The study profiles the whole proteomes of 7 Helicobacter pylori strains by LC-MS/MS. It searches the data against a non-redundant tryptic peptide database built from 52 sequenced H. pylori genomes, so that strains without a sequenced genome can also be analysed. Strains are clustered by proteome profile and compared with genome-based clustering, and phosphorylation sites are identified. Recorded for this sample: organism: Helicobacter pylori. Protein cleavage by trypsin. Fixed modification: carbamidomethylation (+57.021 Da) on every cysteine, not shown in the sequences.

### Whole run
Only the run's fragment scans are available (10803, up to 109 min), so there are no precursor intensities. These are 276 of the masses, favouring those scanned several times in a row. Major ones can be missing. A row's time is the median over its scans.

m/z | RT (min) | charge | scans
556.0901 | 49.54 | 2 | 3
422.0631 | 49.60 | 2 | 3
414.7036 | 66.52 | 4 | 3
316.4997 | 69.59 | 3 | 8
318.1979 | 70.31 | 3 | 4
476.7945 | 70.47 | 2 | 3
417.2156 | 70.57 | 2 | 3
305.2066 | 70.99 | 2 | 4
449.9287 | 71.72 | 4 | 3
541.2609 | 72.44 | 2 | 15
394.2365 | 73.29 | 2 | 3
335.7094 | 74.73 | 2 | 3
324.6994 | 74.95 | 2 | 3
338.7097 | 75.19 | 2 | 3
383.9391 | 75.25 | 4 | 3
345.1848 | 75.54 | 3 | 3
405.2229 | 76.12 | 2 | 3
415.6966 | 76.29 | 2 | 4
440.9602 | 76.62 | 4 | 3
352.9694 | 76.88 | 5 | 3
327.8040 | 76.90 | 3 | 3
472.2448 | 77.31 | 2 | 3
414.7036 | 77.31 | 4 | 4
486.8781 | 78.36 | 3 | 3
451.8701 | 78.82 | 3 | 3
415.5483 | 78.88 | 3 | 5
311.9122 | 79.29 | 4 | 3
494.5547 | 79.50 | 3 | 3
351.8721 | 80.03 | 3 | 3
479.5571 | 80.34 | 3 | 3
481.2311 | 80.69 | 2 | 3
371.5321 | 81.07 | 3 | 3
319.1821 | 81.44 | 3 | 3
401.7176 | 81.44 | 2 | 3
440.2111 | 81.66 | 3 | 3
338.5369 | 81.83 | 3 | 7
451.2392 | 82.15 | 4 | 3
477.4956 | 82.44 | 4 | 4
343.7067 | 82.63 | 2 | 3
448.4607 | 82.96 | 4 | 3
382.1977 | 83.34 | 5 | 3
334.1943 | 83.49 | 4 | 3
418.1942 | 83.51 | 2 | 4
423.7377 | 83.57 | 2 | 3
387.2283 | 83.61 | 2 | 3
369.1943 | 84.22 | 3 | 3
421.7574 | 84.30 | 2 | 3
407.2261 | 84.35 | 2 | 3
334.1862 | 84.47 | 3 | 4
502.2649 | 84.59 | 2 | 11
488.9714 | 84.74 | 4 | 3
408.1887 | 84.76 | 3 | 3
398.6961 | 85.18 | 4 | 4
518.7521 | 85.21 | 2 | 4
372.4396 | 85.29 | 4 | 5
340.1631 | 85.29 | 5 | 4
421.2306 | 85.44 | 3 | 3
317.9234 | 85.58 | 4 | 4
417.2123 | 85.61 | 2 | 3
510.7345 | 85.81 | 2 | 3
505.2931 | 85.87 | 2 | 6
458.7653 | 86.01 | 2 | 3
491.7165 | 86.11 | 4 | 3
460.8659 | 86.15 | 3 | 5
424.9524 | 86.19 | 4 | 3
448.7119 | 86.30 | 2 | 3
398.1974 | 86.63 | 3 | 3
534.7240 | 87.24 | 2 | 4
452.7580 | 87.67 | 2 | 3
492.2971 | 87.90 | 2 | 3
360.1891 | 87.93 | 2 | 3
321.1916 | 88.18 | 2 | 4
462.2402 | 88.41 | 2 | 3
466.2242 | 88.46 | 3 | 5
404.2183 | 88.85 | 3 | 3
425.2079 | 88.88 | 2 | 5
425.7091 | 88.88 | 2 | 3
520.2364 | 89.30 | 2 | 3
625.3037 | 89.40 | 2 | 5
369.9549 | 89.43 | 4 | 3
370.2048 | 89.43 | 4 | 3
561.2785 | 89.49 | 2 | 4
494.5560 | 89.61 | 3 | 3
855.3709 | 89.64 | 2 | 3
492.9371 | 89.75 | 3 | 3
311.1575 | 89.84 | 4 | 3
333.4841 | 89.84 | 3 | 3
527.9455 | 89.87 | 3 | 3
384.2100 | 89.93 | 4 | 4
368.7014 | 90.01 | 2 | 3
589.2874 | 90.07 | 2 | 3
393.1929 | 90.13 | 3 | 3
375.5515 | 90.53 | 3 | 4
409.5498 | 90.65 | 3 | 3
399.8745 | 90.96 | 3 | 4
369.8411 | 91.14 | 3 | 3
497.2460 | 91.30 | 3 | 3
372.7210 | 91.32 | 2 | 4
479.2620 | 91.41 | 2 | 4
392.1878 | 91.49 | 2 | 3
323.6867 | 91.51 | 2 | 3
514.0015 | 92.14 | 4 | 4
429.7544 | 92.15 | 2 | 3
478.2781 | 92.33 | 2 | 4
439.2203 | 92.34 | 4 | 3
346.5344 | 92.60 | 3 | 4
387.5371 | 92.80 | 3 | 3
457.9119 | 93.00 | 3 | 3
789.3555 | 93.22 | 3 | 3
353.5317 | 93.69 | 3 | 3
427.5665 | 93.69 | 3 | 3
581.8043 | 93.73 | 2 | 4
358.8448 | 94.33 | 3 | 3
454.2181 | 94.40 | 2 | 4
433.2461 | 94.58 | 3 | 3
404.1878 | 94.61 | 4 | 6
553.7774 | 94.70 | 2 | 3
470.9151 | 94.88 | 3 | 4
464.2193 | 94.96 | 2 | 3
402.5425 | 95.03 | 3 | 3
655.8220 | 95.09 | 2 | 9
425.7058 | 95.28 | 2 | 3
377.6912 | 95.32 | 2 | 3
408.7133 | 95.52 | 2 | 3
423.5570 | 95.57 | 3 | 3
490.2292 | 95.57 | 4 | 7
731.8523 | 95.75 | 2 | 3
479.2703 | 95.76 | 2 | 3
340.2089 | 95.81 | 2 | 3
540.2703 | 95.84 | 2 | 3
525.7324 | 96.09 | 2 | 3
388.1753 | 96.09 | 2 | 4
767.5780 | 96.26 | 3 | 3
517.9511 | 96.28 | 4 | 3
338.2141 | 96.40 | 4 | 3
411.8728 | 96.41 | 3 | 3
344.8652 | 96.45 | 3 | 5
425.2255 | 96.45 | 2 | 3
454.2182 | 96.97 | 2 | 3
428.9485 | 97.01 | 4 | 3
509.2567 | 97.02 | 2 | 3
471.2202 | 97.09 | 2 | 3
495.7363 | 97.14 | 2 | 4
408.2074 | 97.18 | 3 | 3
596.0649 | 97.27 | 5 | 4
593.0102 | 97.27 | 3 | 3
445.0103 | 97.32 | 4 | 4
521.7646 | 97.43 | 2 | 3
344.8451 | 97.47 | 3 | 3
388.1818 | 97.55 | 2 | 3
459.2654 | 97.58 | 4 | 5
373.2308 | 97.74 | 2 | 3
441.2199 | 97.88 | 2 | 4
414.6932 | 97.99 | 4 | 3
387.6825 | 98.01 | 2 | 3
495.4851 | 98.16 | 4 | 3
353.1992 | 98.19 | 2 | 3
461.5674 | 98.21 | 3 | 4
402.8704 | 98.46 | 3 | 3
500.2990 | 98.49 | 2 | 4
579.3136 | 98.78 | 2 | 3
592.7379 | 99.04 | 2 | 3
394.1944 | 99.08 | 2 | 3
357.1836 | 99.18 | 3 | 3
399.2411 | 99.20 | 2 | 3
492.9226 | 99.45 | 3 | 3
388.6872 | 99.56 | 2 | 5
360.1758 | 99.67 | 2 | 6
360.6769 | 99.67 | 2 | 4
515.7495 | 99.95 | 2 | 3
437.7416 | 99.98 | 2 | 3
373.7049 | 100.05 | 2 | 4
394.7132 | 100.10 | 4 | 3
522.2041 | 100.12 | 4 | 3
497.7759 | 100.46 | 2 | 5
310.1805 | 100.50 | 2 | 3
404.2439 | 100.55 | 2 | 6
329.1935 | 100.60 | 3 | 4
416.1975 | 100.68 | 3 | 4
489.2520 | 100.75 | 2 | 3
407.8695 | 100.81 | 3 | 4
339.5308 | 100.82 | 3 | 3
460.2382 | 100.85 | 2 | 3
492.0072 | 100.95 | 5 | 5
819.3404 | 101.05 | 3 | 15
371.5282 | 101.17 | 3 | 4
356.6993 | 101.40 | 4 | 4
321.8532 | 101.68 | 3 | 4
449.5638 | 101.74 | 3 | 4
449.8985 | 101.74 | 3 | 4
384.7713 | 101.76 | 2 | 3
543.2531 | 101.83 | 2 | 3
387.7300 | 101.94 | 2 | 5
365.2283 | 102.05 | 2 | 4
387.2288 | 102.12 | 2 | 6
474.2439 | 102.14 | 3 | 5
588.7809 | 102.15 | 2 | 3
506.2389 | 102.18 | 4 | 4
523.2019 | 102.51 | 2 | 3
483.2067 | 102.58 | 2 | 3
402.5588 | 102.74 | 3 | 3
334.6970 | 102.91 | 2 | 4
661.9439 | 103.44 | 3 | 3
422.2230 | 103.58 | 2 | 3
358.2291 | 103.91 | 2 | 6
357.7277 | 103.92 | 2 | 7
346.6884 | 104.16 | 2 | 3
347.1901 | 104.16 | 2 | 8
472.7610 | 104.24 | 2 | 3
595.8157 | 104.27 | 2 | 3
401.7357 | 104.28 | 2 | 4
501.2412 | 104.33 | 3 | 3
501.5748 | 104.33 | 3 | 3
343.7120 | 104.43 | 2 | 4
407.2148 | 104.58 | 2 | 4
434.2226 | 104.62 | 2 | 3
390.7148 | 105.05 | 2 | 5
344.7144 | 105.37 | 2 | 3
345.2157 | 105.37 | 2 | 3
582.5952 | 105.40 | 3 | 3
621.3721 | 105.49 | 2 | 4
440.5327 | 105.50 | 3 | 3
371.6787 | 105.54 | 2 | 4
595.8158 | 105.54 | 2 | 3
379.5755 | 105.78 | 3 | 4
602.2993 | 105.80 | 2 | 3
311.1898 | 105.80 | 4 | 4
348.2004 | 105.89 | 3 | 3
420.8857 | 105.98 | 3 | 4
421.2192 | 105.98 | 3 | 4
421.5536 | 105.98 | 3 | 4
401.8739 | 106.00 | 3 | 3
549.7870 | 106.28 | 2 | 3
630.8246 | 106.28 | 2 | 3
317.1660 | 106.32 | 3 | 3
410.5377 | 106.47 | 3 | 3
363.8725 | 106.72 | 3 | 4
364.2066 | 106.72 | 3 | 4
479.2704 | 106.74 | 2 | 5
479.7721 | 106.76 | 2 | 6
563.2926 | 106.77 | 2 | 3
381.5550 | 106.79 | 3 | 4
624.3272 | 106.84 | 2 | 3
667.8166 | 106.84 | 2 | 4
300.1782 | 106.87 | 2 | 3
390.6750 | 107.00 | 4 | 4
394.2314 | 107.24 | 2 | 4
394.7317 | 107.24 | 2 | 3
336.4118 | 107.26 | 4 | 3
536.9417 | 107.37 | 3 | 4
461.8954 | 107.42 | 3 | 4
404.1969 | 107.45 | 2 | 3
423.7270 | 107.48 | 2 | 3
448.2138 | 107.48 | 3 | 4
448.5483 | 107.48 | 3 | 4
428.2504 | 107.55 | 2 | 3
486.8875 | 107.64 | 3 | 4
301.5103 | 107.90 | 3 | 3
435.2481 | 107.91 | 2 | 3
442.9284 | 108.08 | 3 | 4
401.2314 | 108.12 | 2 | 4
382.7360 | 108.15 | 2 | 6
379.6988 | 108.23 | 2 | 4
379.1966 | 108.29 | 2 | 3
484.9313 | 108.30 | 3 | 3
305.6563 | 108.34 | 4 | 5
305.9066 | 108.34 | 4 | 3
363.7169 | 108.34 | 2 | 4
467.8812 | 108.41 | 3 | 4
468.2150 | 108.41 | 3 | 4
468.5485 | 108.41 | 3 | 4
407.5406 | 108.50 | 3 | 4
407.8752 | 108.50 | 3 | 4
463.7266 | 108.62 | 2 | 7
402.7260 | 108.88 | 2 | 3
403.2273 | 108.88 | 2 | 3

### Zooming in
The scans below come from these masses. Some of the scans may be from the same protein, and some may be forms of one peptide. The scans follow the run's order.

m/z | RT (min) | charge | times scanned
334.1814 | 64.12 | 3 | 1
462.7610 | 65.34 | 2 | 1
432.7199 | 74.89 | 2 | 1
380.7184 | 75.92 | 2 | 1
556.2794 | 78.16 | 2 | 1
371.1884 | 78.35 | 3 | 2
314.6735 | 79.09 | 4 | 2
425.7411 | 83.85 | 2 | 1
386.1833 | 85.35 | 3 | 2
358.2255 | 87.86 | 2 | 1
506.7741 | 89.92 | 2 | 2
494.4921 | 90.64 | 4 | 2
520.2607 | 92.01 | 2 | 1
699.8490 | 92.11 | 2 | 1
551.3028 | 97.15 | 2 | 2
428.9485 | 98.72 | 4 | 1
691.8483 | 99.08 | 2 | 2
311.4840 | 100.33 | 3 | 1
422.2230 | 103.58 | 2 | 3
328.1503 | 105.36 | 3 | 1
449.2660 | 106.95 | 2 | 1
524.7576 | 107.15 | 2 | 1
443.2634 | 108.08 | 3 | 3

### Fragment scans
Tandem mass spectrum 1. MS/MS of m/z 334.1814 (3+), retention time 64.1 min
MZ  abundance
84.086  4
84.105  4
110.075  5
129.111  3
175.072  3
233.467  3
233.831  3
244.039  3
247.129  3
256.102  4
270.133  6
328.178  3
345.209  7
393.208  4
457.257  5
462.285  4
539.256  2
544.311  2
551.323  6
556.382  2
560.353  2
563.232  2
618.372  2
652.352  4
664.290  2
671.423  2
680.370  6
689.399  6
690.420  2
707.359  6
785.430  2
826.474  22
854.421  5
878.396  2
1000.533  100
Ions assigned:
- b2, 175.072
- b5++, 270.133
- prec-H2O+++, 328.178
- y6++, 345.209
- y8++, 457.257
- y5, 618.372
- y6, 689.399
- b7, 707.359
- y7, 826.474
- b8, 854.421
- prec, 1000.533
Peptide matches: {"SSHARPAFK": "99%"}
Protein: Methionine aminopeptidase (map, P56102)

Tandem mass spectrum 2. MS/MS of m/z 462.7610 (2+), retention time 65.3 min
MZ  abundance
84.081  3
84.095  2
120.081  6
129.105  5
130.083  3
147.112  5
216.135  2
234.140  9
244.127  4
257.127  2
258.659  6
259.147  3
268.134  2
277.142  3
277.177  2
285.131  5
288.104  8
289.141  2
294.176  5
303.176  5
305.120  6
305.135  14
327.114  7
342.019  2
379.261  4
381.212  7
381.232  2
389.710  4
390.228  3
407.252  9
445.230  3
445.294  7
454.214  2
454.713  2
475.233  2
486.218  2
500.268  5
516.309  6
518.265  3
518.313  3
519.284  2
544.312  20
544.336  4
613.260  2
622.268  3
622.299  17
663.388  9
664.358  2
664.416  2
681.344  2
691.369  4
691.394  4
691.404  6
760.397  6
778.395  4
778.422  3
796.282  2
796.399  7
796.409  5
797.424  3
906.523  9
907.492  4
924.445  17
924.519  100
Ions assigned:
- imm. K-NH3, 84.081
- imm. F, 120.081
- y1, 147.112
- y2-H2O, 216.135
- b2-NH3, 277.142
- a3, 379.261
- y3, 381.212
- b6++, 389.710
- b3-NH3, 390.228
- b3, 407.252
- y4-H2O, 500.268
- y4, 518.265
- b4, 544.312
- b5, 691.369
- b6-H2O, 760.397
- b6, 778.422
- prec, 924.519
Peptide matches: {"RHLHFSK": "75%"}
Protein: Dipeptide transport system ATP-binding protein (dppF, A0A238GU56), if the peptide is right

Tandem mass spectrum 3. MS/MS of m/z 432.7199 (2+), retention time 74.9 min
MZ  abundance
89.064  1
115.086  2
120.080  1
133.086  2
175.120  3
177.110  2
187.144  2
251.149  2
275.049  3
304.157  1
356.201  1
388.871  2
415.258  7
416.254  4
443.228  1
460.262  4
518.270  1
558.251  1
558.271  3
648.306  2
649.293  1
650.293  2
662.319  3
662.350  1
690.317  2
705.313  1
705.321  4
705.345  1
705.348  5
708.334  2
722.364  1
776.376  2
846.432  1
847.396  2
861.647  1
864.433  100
Ions assigned:
- a2, 115.086
- imm. F, 120.080
- y1, 175.120
- y2, 304.157
- y3-NH3, 443.228
- y3, 460.262
- y4-NH3, 558.271
- b6, 690.317
- y5-NH3, 705.321
- y5, 722.364
- y6-NH3, 776.376
- prec, 864.433
Peptide matches: {"AAFDRER": "75%"}
Protein: Catalase (F7218_07010, A0A7K1P2A7), if the peptide is right

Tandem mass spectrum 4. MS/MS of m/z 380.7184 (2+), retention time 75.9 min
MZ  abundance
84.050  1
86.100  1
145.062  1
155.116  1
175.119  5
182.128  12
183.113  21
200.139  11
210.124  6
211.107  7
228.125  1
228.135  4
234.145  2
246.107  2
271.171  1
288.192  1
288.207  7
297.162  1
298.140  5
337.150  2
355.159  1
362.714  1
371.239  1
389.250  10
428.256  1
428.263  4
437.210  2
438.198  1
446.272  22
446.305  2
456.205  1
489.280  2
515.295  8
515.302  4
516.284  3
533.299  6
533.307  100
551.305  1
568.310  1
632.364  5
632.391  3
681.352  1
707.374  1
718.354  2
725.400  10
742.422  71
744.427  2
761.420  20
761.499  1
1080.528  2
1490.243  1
Ions assigned:
- internal SG, 145.062
- y1, 175.119
- a2, 200.139
- b2-H2O, 210.124
- b2-NH3, 211.107
- b2, 228.135
- internal SGT, 246.107
- y2-NH3, 271.171
- y2, 288.207
- b3-H2O, 297.162
- b3-NH3, 298.140
- b4-NH3, 355.159
- y3-H2O, 371.239
- y3, 389.250
- y4-H2O, 428.263
- y4, 446.272
- b5-NH3, 456.205
- y5-H2O, 515.295
- y5-NH3, 516.284
- y5, 533.307
- b6-H2O, 568.310
- y6, 632.364
Peptide matches: {"QVSGTLR": "99%"}
Protein: ATP synthase subunit alpha (atpA, P55987)

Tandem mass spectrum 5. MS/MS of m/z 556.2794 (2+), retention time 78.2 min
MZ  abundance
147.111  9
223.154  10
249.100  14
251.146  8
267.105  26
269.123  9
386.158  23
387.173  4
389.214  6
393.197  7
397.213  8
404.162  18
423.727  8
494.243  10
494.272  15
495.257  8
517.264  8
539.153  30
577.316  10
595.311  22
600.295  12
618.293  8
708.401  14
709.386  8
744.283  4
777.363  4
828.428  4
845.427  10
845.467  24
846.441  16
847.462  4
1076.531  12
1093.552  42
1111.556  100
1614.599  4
Ions assigned:
- y1, 147.111
- b2-H2O, 249.100
- b2, 267.105
- b3-H2O, 386.158
- y3, 397.213
- b3, 404.162
- y5, 595.311
- b5-H2O, 600.295
- b5, 618.293
- y6, 708.401
- y7-NH3, 828.428
- y7, 845.467
- prec, 1111.556
Peptide matches: {"EHHITPSYK": "99%"}
Protein: NAD(P)/FAD-dependent oxidoreductase (RGC53_06330, A0AAW8XE08)

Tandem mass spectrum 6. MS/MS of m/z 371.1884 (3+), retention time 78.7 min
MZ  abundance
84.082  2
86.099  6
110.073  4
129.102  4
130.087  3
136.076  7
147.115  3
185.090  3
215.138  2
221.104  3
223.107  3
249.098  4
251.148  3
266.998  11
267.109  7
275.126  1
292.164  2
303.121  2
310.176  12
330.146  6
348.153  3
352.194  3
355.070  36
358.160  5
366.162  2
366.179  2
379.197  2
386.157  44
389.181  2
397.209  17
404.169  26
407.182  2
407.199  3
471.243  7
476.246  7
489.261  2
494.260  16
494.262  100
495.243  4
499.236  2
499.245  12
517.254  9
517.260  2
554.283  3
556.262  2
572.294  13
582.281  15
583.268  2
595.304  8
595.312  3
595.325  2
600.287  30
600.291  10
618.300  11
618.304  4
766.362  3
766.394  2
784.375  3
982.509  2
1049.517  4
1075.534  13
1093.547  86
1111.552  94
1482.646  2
The same neutral mass as scan 5, at another charge. Recurring here: scan 5's b2, b3, b5, y1, y3 and y5.
Ions assigned:
- imm. K-NH3, 84.082
- imm. L/I, 86.099
- imm. H, 110.073
- y1-H2O, 129.102
- y1-NH3, 130.087
- imm. Y, 136.076
- y1, 147.115
- b2-H2O, 249.098
- b2, 267.109
- y2-H2O, 292.164
- y2, 310.176
- internal PSY-H2O, 330.146
- internal PSY, 348.153
- y3-H2O, 379.197
- b3-H2O, 386.157
- y3, 397.209
- b3, 404.169
- y4-H2O, 476.246
- a4, 489.261
- y4, 494.260
- b4-H2O, 499.245
- b4, 517.254
- y5, 595.312
- b5-H2O, 600.287
- b5, 618.300
- b7-H2O, 784.375
- y8, 982.509
- prec, 1111.552
Peptide matches: {"EHHITPSYK": "99%"}
Protein: NAD(P)/FAD-dependent oxidoreductase (RGC53_06330, A0AAW8XE08)

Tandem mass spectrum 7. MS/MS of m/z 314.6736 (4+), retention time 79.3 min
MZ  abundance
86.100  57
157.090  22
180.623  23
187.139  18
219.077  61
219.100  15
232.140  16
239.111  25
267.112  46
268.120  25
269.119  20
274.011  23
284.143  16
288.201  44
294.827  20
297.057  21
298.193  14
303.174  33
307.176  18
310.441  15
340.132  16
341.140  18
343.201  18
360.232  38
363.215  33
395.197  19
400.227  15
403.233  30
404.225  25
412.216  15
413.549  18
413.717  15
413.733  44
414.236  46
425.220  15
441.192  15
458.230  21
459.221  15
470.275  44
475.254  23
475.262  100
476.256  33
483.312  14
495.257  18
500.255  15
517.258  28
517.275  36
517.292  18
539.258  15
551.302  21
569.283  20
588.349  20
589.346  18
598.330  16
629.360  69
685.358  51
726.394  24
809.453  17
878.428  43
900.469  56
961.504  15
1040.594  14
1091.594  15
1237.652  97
Ions assigned:
- imm. L/I, 86.100
- y3++, 180.623
- y3, 360.232
- y6++, 363.215
- b4-H2O, 412.216
- y7++, 413.733
- y7++ isotope, 414.236
- y4-NH3, 458.230
- y8++, 470.275
- y4, 475.262
- y5, 588.349
- b8-H2O, 878.428
- y9, 1040.594
Peptide matches: {"QSTITHIDGRK": "99%"}
Protein: Large ribosomal subunit protein uL18 (rplR, P56043)

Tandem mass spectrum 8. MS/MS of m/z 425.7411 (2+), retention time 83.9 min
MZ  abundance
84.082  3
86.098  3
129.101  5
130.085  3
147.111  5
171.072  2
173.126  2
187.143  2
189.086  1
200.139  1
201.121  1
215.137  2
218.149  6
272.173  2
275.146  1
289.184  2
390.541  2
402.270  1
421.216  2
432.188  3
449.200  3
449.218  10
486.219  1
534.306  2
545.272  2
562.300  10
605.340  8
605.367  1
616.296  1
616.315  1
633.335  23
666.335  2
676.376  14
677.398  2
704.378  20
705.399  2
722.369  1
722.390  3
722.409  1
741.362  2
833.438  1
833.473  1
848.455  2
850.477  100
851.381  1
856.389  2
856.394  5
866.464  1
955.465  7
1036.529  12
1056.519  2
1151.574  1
Ions assigned:
- imm. K-NH3, 84.082
- imm. L/I, 86.098
- y1-H2O, 129.101
- y1-NH3, 130.085
- y1, 147.111
- y2-H2O, 200.139
- y2-NH3, 201.121
- y2, 218.149
- y3, 289.184
- y4, 402.270
- a3, 421.216
- b3-NH3, 432.188
- b3, 449.218
- a4, 534.306
- b4-NH3, 545.272
- b4, 562.300
- a5, 605.340
- b5-NH3, 616.315
- b5, 633.335
- y6-H2O, 676.376
- b6, 704.378
- prec, 850.477
Peptide matches: {"RYEIAAK": "95%"}
Protein: Ferric uptake regulation protein (fur, O25671)

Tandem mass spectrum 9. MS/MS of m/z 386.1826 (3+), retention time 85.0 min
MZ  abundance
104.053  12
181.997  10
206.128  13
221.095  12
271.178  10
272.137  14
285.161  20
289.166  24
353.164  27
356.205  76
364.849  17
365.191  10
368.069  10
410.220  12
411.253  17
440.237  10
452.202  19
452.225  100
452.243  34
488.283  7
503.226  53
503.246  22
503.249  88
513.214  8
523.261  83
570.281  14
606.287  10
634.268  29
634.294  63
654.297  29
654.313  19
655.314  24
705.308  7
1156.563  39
Ions assigned:
- imm. M, 104.053
- y2-NH3, 272.137
- y2, 289.166
- b7++, 353.164
- b4, 356.205
- prec-CH4SO+++, 364.849
- y3, 452.225
- b5, 503.246
- y4, 523.261
- b6-CH4SO, 570.281
- a6, 606.287
- b6, 634.268
- y5, 654.297
- b7, 705.308
Peptide matches: {"RGAAM(ox)MAYNR": "98%"}
Protein: Pyruvate ferredoxin oxidoreductase (porG, O30648)

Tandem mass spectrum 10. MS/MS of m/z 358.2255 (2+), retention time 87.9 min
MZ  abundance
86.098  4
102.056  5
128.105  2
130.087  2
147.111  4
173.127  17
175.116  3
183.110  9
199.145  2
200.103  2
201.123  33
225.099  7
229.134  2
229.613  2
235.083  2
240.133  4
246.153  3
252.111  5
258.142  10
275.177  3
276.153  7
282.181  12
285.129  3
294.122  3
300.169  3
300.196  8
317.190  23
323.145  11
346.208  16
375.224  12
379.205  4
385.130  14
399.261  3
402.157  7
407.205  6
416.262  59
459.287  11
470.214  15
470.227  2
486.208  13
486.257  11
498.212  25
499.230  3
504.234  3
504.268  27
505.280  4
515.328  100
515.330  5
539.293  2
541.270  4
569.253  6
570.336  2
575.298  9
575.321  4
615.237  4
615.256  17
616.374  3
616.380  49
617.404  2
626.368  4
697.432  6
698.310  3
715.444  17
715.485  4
Ions assigned:
- a2, 173.127
- y1, 175.116
- b2-H2O, 183.110
- b2, 201.123
- y2-NH3, 229.134
- y2, 246.153
- b3-H2O, 282.181
- y3-NH3, 300.169
- b3, 300.196
- y3, 317.190
- b4, 399.261
- y4, 416.262
- y5, 515.330
- y6, 616.380
- prec, 715.444
Peptide matches: {"VTVVAAR": "99%"}
Protein: Small ribosomal subunit protein uS3 (rpsC, P56010)

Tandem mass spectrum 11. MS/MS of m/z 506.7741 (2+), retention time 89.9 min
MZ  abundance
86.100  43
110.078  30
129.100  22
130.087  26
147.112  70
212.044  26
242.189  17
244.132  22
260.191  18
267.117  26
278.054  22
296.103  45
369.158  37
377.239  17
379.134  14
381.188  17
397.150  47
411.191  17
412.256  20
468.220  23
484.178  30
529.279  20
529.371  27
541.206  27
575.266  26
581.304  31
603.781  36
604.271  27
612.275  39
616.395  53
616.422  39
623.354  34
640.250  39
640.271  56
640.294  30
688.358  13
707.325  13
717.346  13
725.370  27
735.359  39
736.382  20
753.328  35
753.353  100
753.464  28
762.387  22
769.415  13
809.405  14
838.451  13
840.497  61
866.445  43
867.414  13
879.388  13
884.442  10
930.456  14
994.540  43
Ions assigned:
- y1-NH3, 130.087
- y1, 147.112
- y2-H2O, 242.189
- internal SGV, 244.132
- y7++, 377.239
- b4-H2O, 379.134
- internal HSGV, 381.188
- b4, 397.150
- b5, 484.178
- y5, 529.371
- b6, 541.206
- a7, 612.275
- y6, 616.395
- b7, 640.271
- b8, 753.353
- y7, 753.464
- y8, 840.497
- b9, 866.445
Peptide matches: {"GDSHSGVIIK": "99%"}
Protein: Uncharacterized protein (AA973_07015, A0A1A9HA58)

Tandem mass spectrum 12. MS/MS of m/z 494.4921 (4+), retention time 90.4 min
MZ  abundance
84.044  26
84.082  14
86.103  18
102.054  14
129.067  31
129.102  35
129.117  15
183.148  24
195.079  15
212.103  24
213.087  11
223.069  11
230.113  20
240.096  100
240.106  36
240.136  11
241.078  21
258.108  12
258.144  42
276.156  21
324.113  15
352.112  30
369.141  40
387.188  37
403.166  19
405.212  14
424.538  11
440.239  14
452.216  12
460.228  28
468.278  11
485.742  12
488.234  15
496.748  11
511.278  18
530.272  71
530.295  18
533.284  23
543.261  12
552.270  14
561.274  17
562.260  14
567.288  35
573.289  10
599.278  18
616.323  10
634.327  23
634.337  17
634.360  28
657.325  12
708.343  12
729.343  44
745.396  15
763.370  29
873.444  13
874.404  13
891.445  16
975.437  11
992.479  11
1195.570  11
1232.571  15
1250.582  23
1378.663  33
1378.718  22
Ions assigned:
- imm. E-H2O, 84.044
- imm. K-NH3, 84.082
- a1, 102.054
- y1-H2O, 129.102
- a2, 230.113
- b2-H2O, 240.096
- b2-NH3, 241.078
- b2, 258.108
- y2-H2O, 258.144
- y2, 276.156
- b3-H2O, 369.141
- y3-H2O, 387.188
- y11+++, 460.228
- internal EPIK, 468.278
- y8-NH3++, 488.234
- y8++, 496.748
- y13+++, 530.272
- y4, 533.284
- y9-H2O++, 552.270
- y9++, 561.274
- y14+++, 573.289
- y5-H2O, 616.323
- y5, 634.337
- b6-NH3, 708.343
- y6, 763.370
- y7-H2O, 873.444
- y7-NH3, 874.404
- y7, 891.445
- y8, 992.479
- b10-NH3, 1195.570
- y10-H2O, 1232.571
- y10, 1250.582
- y11, 1378.663
Peptide matches: {"EQEPIKEETQETKEEK": "75%"}

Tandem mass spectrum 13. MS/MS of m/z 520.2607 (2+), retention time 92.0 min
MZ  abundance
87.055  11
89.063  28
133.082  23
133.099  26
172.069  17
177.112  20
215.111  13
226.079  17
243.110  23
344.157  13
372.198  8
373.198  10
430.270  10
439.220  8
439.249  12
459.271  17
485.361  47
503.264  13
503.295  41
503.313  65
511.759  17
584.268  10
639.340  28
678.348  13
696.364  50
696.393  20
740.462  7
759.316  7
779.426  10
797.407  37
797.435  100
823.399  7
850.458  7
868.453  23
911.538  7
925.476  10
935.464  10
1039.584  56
Ions assigned:
- a1, 87.055
- b2, 172.069
- a3, 215.111
- b3-NH3, 226.079
- b3, 243.110
- b4, 344.157
- prec-NH3++, 511.759
- b7-NH3, 584.268
- y5, 639.340
- y6-H2O, 678.348
- y6, 696.364
- y7, 797.407
- y8-H2O, 850.458
- y8, 868.453
- y9, 925.476
Peptide matches: {"NGATGTVYTR": "99%"}
Protein: Replicative DNA helicase (HGK51_06520, A0ABD7CE79)

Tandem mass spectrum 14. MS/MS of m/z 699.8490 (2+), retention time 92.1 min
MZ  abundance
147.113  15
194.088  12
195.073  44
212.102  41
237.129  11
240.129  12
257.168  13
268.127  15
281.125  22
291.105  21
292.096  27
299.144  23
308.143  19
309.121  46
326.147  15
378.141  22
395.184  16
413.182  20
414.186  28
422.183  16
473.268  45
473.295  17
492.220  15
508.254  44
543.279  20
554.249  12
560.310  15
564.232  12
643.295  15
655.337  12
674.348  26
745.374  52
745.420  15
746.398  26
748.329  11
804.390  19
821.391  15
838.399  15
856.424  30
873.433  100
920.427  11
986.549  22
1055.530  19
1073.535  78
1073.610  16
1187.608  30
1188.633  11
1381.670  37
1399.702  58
Ions assigned:
- y1, 147.113
- b2-NH3, 195.073
- b2, 212.102
- b3-NH3, 309.121
- b3, 326.147
- b4, 413.182
- y4, 473.268
- b5-H2O, 508.254
- y5-NH3, 543.279
- y5, 560.310
- y6, 674.348
- y7, 745.374
- b8-H2O, 821.391
- y8-NH3, 856.424
- y8, 873.433
- y10-H2O, 1055.530
- y11, 1187.608
Peptide matches: {"NPNSIQANSPTQK": "99%"}
Protein: DNA ligase (ligA, A0A7K1P1I3)

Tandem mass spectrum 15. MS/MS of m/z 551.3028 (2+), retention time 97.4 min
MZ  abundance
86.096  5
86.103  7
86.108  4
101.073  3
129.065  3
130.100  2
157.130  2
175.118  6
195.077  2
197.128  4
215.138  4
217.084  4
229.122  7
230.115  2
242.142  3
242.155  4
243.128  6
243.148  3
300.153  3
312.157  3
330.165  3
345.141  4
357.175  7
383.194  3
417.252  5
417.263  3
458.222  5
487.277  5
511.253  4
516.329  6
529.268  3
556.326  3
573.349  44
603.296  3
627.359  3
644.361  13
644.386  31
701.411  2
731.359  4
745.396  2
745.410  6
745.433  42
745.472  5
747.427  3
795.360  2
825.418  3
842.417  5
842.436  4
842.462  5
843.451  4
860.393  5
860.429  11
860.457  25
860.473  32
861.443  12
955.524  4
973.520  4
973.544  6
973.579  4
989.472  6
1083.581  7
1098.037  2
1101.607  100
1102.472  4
Ions assigned:
- imm. L/I, 86.096
- a2, 101.073
- b2, 129.065
- y1, 175.118
- internal DT, 217.084
- internal TAG, 230.115
- b3, 242.155
- internal LDT-H2O, 312.157
- internal LDT, 330.165
- internal DTAG, 345.141
- b4, 357.175
- y3, 417.252
- b5, 458.222
- y9++, 487.277
- b6-H2O, 511.253
- y4, 516.329
- b6, 529.268
- y5-NH3, 556.326
- y5, 573.349
- y6-NH3, 627.359
- y6, 644.386
- y7, 745.433
- y8-H2O, 842.436
- y8, 860.457
- y9-H2O, 955.524
- y9, 973.544
- prec, 1101.607
Peptide matches: {"GALDTAGVNKR": "99%"}
Protein: Small ribosomal subunit protein uS12 (rpsL, P0A0X4)

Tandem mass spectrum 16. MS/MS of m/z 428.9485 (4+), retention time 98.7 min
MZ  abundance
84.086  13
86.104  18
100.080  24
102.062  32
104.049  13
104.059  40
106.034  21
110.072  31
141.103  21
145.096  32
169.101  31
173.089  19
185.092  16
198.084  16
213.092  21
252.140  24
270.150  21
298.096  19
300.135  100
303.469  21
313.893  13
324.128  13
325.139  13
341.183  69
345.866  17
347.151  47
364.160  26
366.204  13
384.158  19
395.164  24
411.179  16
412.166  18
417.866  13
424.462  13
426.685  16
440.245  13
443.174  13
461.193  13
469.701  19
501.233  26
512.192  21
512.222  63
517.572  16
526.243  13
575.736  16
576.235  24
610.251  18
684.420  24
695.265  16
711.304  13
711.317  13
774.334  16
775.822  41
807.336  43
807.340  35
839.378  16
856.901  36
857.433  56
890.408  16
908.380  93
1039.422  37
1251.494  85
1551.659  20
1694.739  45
Ions assigned: no assignments
Peptide matches: none found

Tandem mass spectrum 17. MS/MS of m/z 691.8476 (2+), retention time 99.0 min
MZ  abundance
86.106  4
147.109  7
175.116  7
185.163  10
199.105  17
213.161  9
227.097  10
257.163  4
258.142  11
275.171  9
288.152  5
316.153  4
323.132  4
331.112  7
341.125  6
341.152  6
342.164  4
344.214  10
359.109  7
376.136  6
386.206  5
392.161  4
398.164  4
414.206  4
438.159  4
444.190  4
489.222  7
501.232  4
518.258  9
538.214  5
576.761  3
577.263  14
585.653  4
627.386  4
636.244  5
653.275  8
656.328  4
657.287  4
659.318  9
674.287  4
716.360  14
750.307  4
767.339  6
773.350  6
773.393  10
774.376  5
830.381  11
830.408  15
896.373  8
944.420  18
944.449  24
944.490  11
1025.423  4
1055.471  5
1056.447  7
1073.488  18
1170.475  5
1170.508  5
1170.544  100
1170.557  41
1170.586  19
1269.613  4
Ions assigned:
- a2, 185.163
- b2, 213.161
- y2-H2O, 257.163
- y2-NH3, 258.142
- y2, 275.171
- y3-H2O, 386.206
- y4-NH3, 501.232
- y4, 518.258
- y11-H2O++, 576.761
- y11-NH3++, 577.263
- y6, 716.360
- y7, 773.393
- y8, 830.408
- y9, 944.449
- y10-H2O, 1055.471
- y10, 1073.488
- y11, 1170.544
- y12, 1269.613
Peptide matches: {"LVPENGGPTNEQK": "99%"}
Protein: Probable tautomerase HP_0924 (HP_0924, O25581) (or a close relative)

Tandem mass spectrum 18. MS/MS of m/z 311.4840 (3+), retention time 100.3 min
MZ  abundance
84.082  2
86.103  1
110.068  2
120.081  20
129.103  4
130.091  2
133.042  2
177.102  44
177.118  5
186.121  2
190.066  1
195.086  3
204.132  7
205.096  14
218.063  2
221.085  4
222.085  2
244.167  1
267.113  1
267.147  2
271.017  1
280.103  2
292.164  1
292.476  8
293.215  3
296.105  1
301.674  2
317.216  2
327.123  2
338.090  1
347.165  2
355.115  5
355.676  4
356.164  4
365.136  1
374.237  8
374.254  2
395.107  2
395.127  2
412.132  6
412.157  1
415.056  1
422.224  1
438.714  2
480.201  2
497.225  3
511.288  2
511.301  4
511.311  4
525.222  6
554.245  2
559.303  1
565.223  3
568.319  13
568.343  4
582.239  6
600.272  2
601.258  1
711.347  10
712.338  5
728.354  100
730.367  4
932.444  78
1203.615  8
Ions assigned:
- imm. K-NH3, 84.082
- imm. H, 110.068
- imm. F, 120.081
- y1-H2O, 129.103
- imm. C(cam), 133.042
- a2, 177.102
- y2-H2O, 186.121
- internal GH, 195.086
- y2, 204.132
- b2, 205.096
- b5++, 280.103
- y8+++, 292.476
- y3, 317.216
- internal CGH, 355.115
- y7-NH3++, 356.164
- y4, 374.237
- y5, 511.301
- y6, 568.319
- y7, 728.354
Peptide matches: {"GFCGHGIGK": "99%"}
Protein: Methionine aminopeptidase (map, P56102)

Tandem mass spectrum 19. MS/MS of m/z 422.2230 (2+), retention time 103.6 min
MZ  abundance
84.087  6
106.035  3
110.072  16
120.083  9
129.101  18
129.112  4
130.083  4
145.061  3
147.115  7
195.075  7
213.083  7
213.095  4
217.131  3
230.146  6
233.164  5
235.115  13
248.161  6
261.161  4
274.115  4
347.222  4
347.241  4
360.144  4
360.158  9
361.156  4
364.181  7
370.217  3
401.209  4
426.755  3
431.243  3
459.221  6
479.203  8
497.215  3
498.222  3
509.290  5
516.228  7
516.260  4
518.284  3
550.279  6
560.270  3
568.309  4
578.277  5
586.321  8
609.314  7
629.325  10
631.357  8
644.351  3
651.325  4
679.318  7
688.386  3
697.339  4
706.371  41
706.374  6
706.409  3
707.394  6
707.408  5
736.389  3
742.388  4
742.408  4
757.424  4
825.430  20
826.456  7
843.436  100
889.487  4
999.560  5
Ions assigned:
- imm. H, 110.072
- imm. F, 120.083
- y1-H2O, 129.101
- y1, 147.115
- y2-H2O, 230.146
- b2, 235.115
- y2, 248.161
- y3, 347.222
- internal PFD, 360.158
- b3-H2O, 364.181
- internal PFDV, 459.221
- b4-H2O, 479.203
- b4, 497.215
- internal PFDVT, 560.270
- b5-H2O, 578.277
- y5, 609.314
- b6-H2O, 679.318
- b6, 697.339
- y6, 706.374
- prec, 843.436
Peptide matches: {"HPFDVTK": "90%"}
Protein: Catalase (F7218_07010, A0A7K1P2A7)

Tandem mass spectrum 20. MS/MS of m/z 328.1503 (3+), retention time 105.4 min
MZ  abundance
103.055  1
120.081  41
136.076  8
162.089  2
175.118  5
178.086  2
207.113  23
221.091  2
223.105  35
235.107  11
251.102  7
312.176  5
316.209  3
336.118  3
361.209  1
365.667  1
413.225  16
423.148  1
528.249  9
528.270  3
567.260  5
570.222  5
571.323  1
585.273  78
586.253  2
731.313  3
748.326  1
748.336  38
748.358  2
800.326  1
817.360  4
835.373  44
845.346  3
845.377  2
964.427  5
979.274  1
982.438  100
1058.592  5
Ions assigned:
- imm. F, 120.081
- imm. Y, 136.076
- y1, 175.118
- y3++, 207.113
- internal YG, 221.091
- internal SY-CO, 223.105
- b2, 235.107
- internal SY, 251.102
- y2, 312.176
- internal YGD, 336.118
- y6-H2O++, 365.667
- y3, 413.225
- internal SYGD, 423.148
- y4, 528.249
- y5-H2O, 567.260
- b5, 570.222
- y5, 585.273
- y6-NH3, 731.313
- y6, 748.336
- y7-H2O, 817.360
- y7, 835.373
- prec, 982.438
Peptide matches: {"FSYGDTHR": "99%"}
Protein: Catalase (F7218_07010, A0A7K1P2A7)

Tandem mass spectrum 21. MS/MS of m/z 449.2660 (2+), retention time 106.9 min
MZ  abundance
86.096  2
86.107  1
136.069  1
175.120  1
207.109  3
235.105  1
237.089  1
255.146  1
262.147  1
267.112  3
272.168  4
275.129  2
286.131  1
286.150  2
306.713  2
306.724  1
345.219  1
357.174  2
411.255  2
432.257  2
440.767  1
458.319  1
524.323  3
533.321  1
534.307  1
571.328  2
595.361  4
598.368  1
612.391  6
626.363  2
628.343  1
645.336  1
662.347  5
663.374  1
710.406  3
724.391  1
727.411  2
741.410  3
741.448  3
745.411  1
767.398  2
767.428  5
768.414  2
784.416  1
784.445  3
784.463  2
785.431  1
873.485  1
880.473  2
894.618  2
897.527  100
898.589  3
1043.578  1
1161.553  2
Ions assigned:
- imm. L/I, 86.096
- y1, 175.120
- y2-NH3, 255.146
- y2, 272.168
- b4, 357.174
- y4-NH3, 524.323
- y5-NH3, 595.361
- a6, 598.368
- y5, 612.391
- b6, 626.363
- y6-NH3, 710.406
- y6, 727.411
- y7-NH3, 767.428
- y7, 784.445
- prec, 897.527
Peptide matches: {"LGDALRPR": "99%"}
Protein: Large ribosomal subunit protein uL18 (rplR, P56043)

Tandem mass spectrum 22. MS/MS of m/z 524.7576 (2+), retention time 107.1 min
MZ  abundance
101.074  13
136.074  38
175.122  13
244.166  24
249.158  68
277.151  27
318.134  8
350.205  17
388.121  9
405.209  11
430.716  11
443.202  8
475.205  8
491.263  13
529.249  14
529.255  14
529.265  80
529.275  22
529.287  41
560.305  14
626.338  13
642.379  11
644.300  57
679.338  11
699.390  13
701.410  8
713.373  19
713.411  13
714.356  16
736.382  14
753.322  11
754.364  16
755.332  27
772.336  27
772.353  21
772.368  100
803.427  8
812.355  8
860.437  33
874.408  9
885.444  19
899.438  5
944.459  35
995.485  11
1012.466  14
Ions assigned:
- imm. Y, 136.074
- y1, 175.122
- a2, 249.158
- b2, 277.151
- b3, 405.209
- y4, 529.275
- y5, 644.300
- y6-NH3, 755.332
- y6, 772.353
- b7, 874.408
- y7, 885.444
Peptide matches: {"YLQDPQER": "98%"}
Protein: Uncharacterized protein (BB451_07190, A0AB73RHY1)

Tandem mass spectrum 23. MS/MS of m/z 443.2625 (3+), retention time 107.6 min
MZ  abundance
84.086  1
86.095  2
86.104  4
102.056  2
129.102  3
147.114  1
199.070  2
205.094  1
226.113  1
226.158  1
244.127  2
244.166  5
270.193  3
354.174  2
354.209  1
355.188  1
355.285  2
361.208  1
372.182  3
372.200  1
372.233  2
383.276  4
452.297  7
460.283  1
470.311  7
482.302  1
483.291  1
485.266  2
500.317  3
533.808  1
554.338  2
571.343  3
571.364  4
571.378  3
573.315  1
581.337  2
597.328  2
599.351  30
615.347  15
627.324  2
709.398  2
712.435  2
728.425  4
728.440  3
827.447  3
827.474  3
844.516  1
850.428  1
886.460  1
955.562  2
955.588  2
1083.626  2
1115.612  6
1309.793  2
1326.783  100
Ions assigned: no assignments
Peptide matches: no peptide assigned
Part of the spectrum fits: RIISEIDKQPK (3+), giving y1 147.114, y2 244.166, b2 270.193, b3 383.276, b4 470.311, y4 500.317, b5 599.351, y5 615.347, b6 712.435, b8 955.562

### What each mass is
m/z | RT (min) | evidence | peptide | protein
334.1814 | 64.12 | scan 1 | SSHARPAFK | map
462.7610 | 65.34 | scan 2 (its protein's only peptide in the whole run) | RHLHFSK (uncertain) | dppF, if the peptide is right (rests on one peptide)
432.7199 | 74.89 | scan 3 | AAFDRER (uncertain) | Catalase (A0A7K1P2A7), if the peptide is right
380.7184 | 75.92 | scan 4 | QVSGTLR | atpA
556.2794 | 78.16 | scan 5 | EHHITPSYK | NAD(P)/FAD-dependent oxidoreductase (A0AAW8XE08)
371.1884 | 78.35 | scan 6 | EHHITPSYK | NAD(P)/FAD-dependent oxidoreductase (A0AAW8XE08)
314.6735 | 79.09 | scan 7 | QSTITHIDGRK | rplR
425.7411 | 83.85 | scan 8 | RYEIAAK | fur
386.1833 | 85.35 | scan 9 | RGAAM(ox)MAYNR | porG
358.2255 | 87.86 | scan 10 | VTVVAAR | rpsC
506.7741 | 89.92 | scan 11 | GDSHSGVIIK | Uncharacterized protein (A0A1A9HA58)
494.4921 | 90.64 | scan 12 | EQEPIKEETQETKEEK (uncertain) | -
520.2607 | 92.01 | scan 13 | NGATGTVYTR | Replicative DNA helicase (A0ABD7CE79)
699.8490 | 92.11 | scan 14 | NPNSIQANSPTQK | ligA
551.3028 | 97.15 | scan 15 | GALDTAGVNKR | rpsL
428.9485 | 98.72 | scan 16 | unlabelled | -
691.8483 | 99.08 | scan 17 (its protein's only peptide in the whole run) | LVPENGGPTNEQK | HP_0924 (or a close relative) (rests on one peptide)
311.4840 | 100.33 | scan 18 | GFCGHGIGK | map
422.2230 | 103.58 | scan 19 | HPFDVTK | Catalase (A0A7K1P2A7)
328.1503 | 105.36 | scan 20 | FSYGDTHR | Catalase (A0A7K1P2A7)
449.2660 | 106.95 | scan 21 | LGDALRPR | rplR
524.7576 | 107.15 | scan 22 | YLQDPQER | Uncharacterized protein (A0AB73RHY1)
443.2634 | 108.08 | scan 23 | unlabelled | -

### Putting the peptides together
- Scans 1 and 18: 2 peptides of Methionine aminopeptidase (map, P56102). These scans cover residues 51-59 and 165-173 of its 253 residues.
- Scans 7 and 21: 2 peptides of Large ribosomal subunit protein uL18 (rplR, P56043). These scans cover residues 26-33 and 53-63 of its 119 residues.
- Scans 19 and 20: 2 peptides of Catalase (F7218_07010, A0A7K1P2A7). These scans cover residues 276-282 and 337-344 of its 505 residues. Scan 3 may belong here too.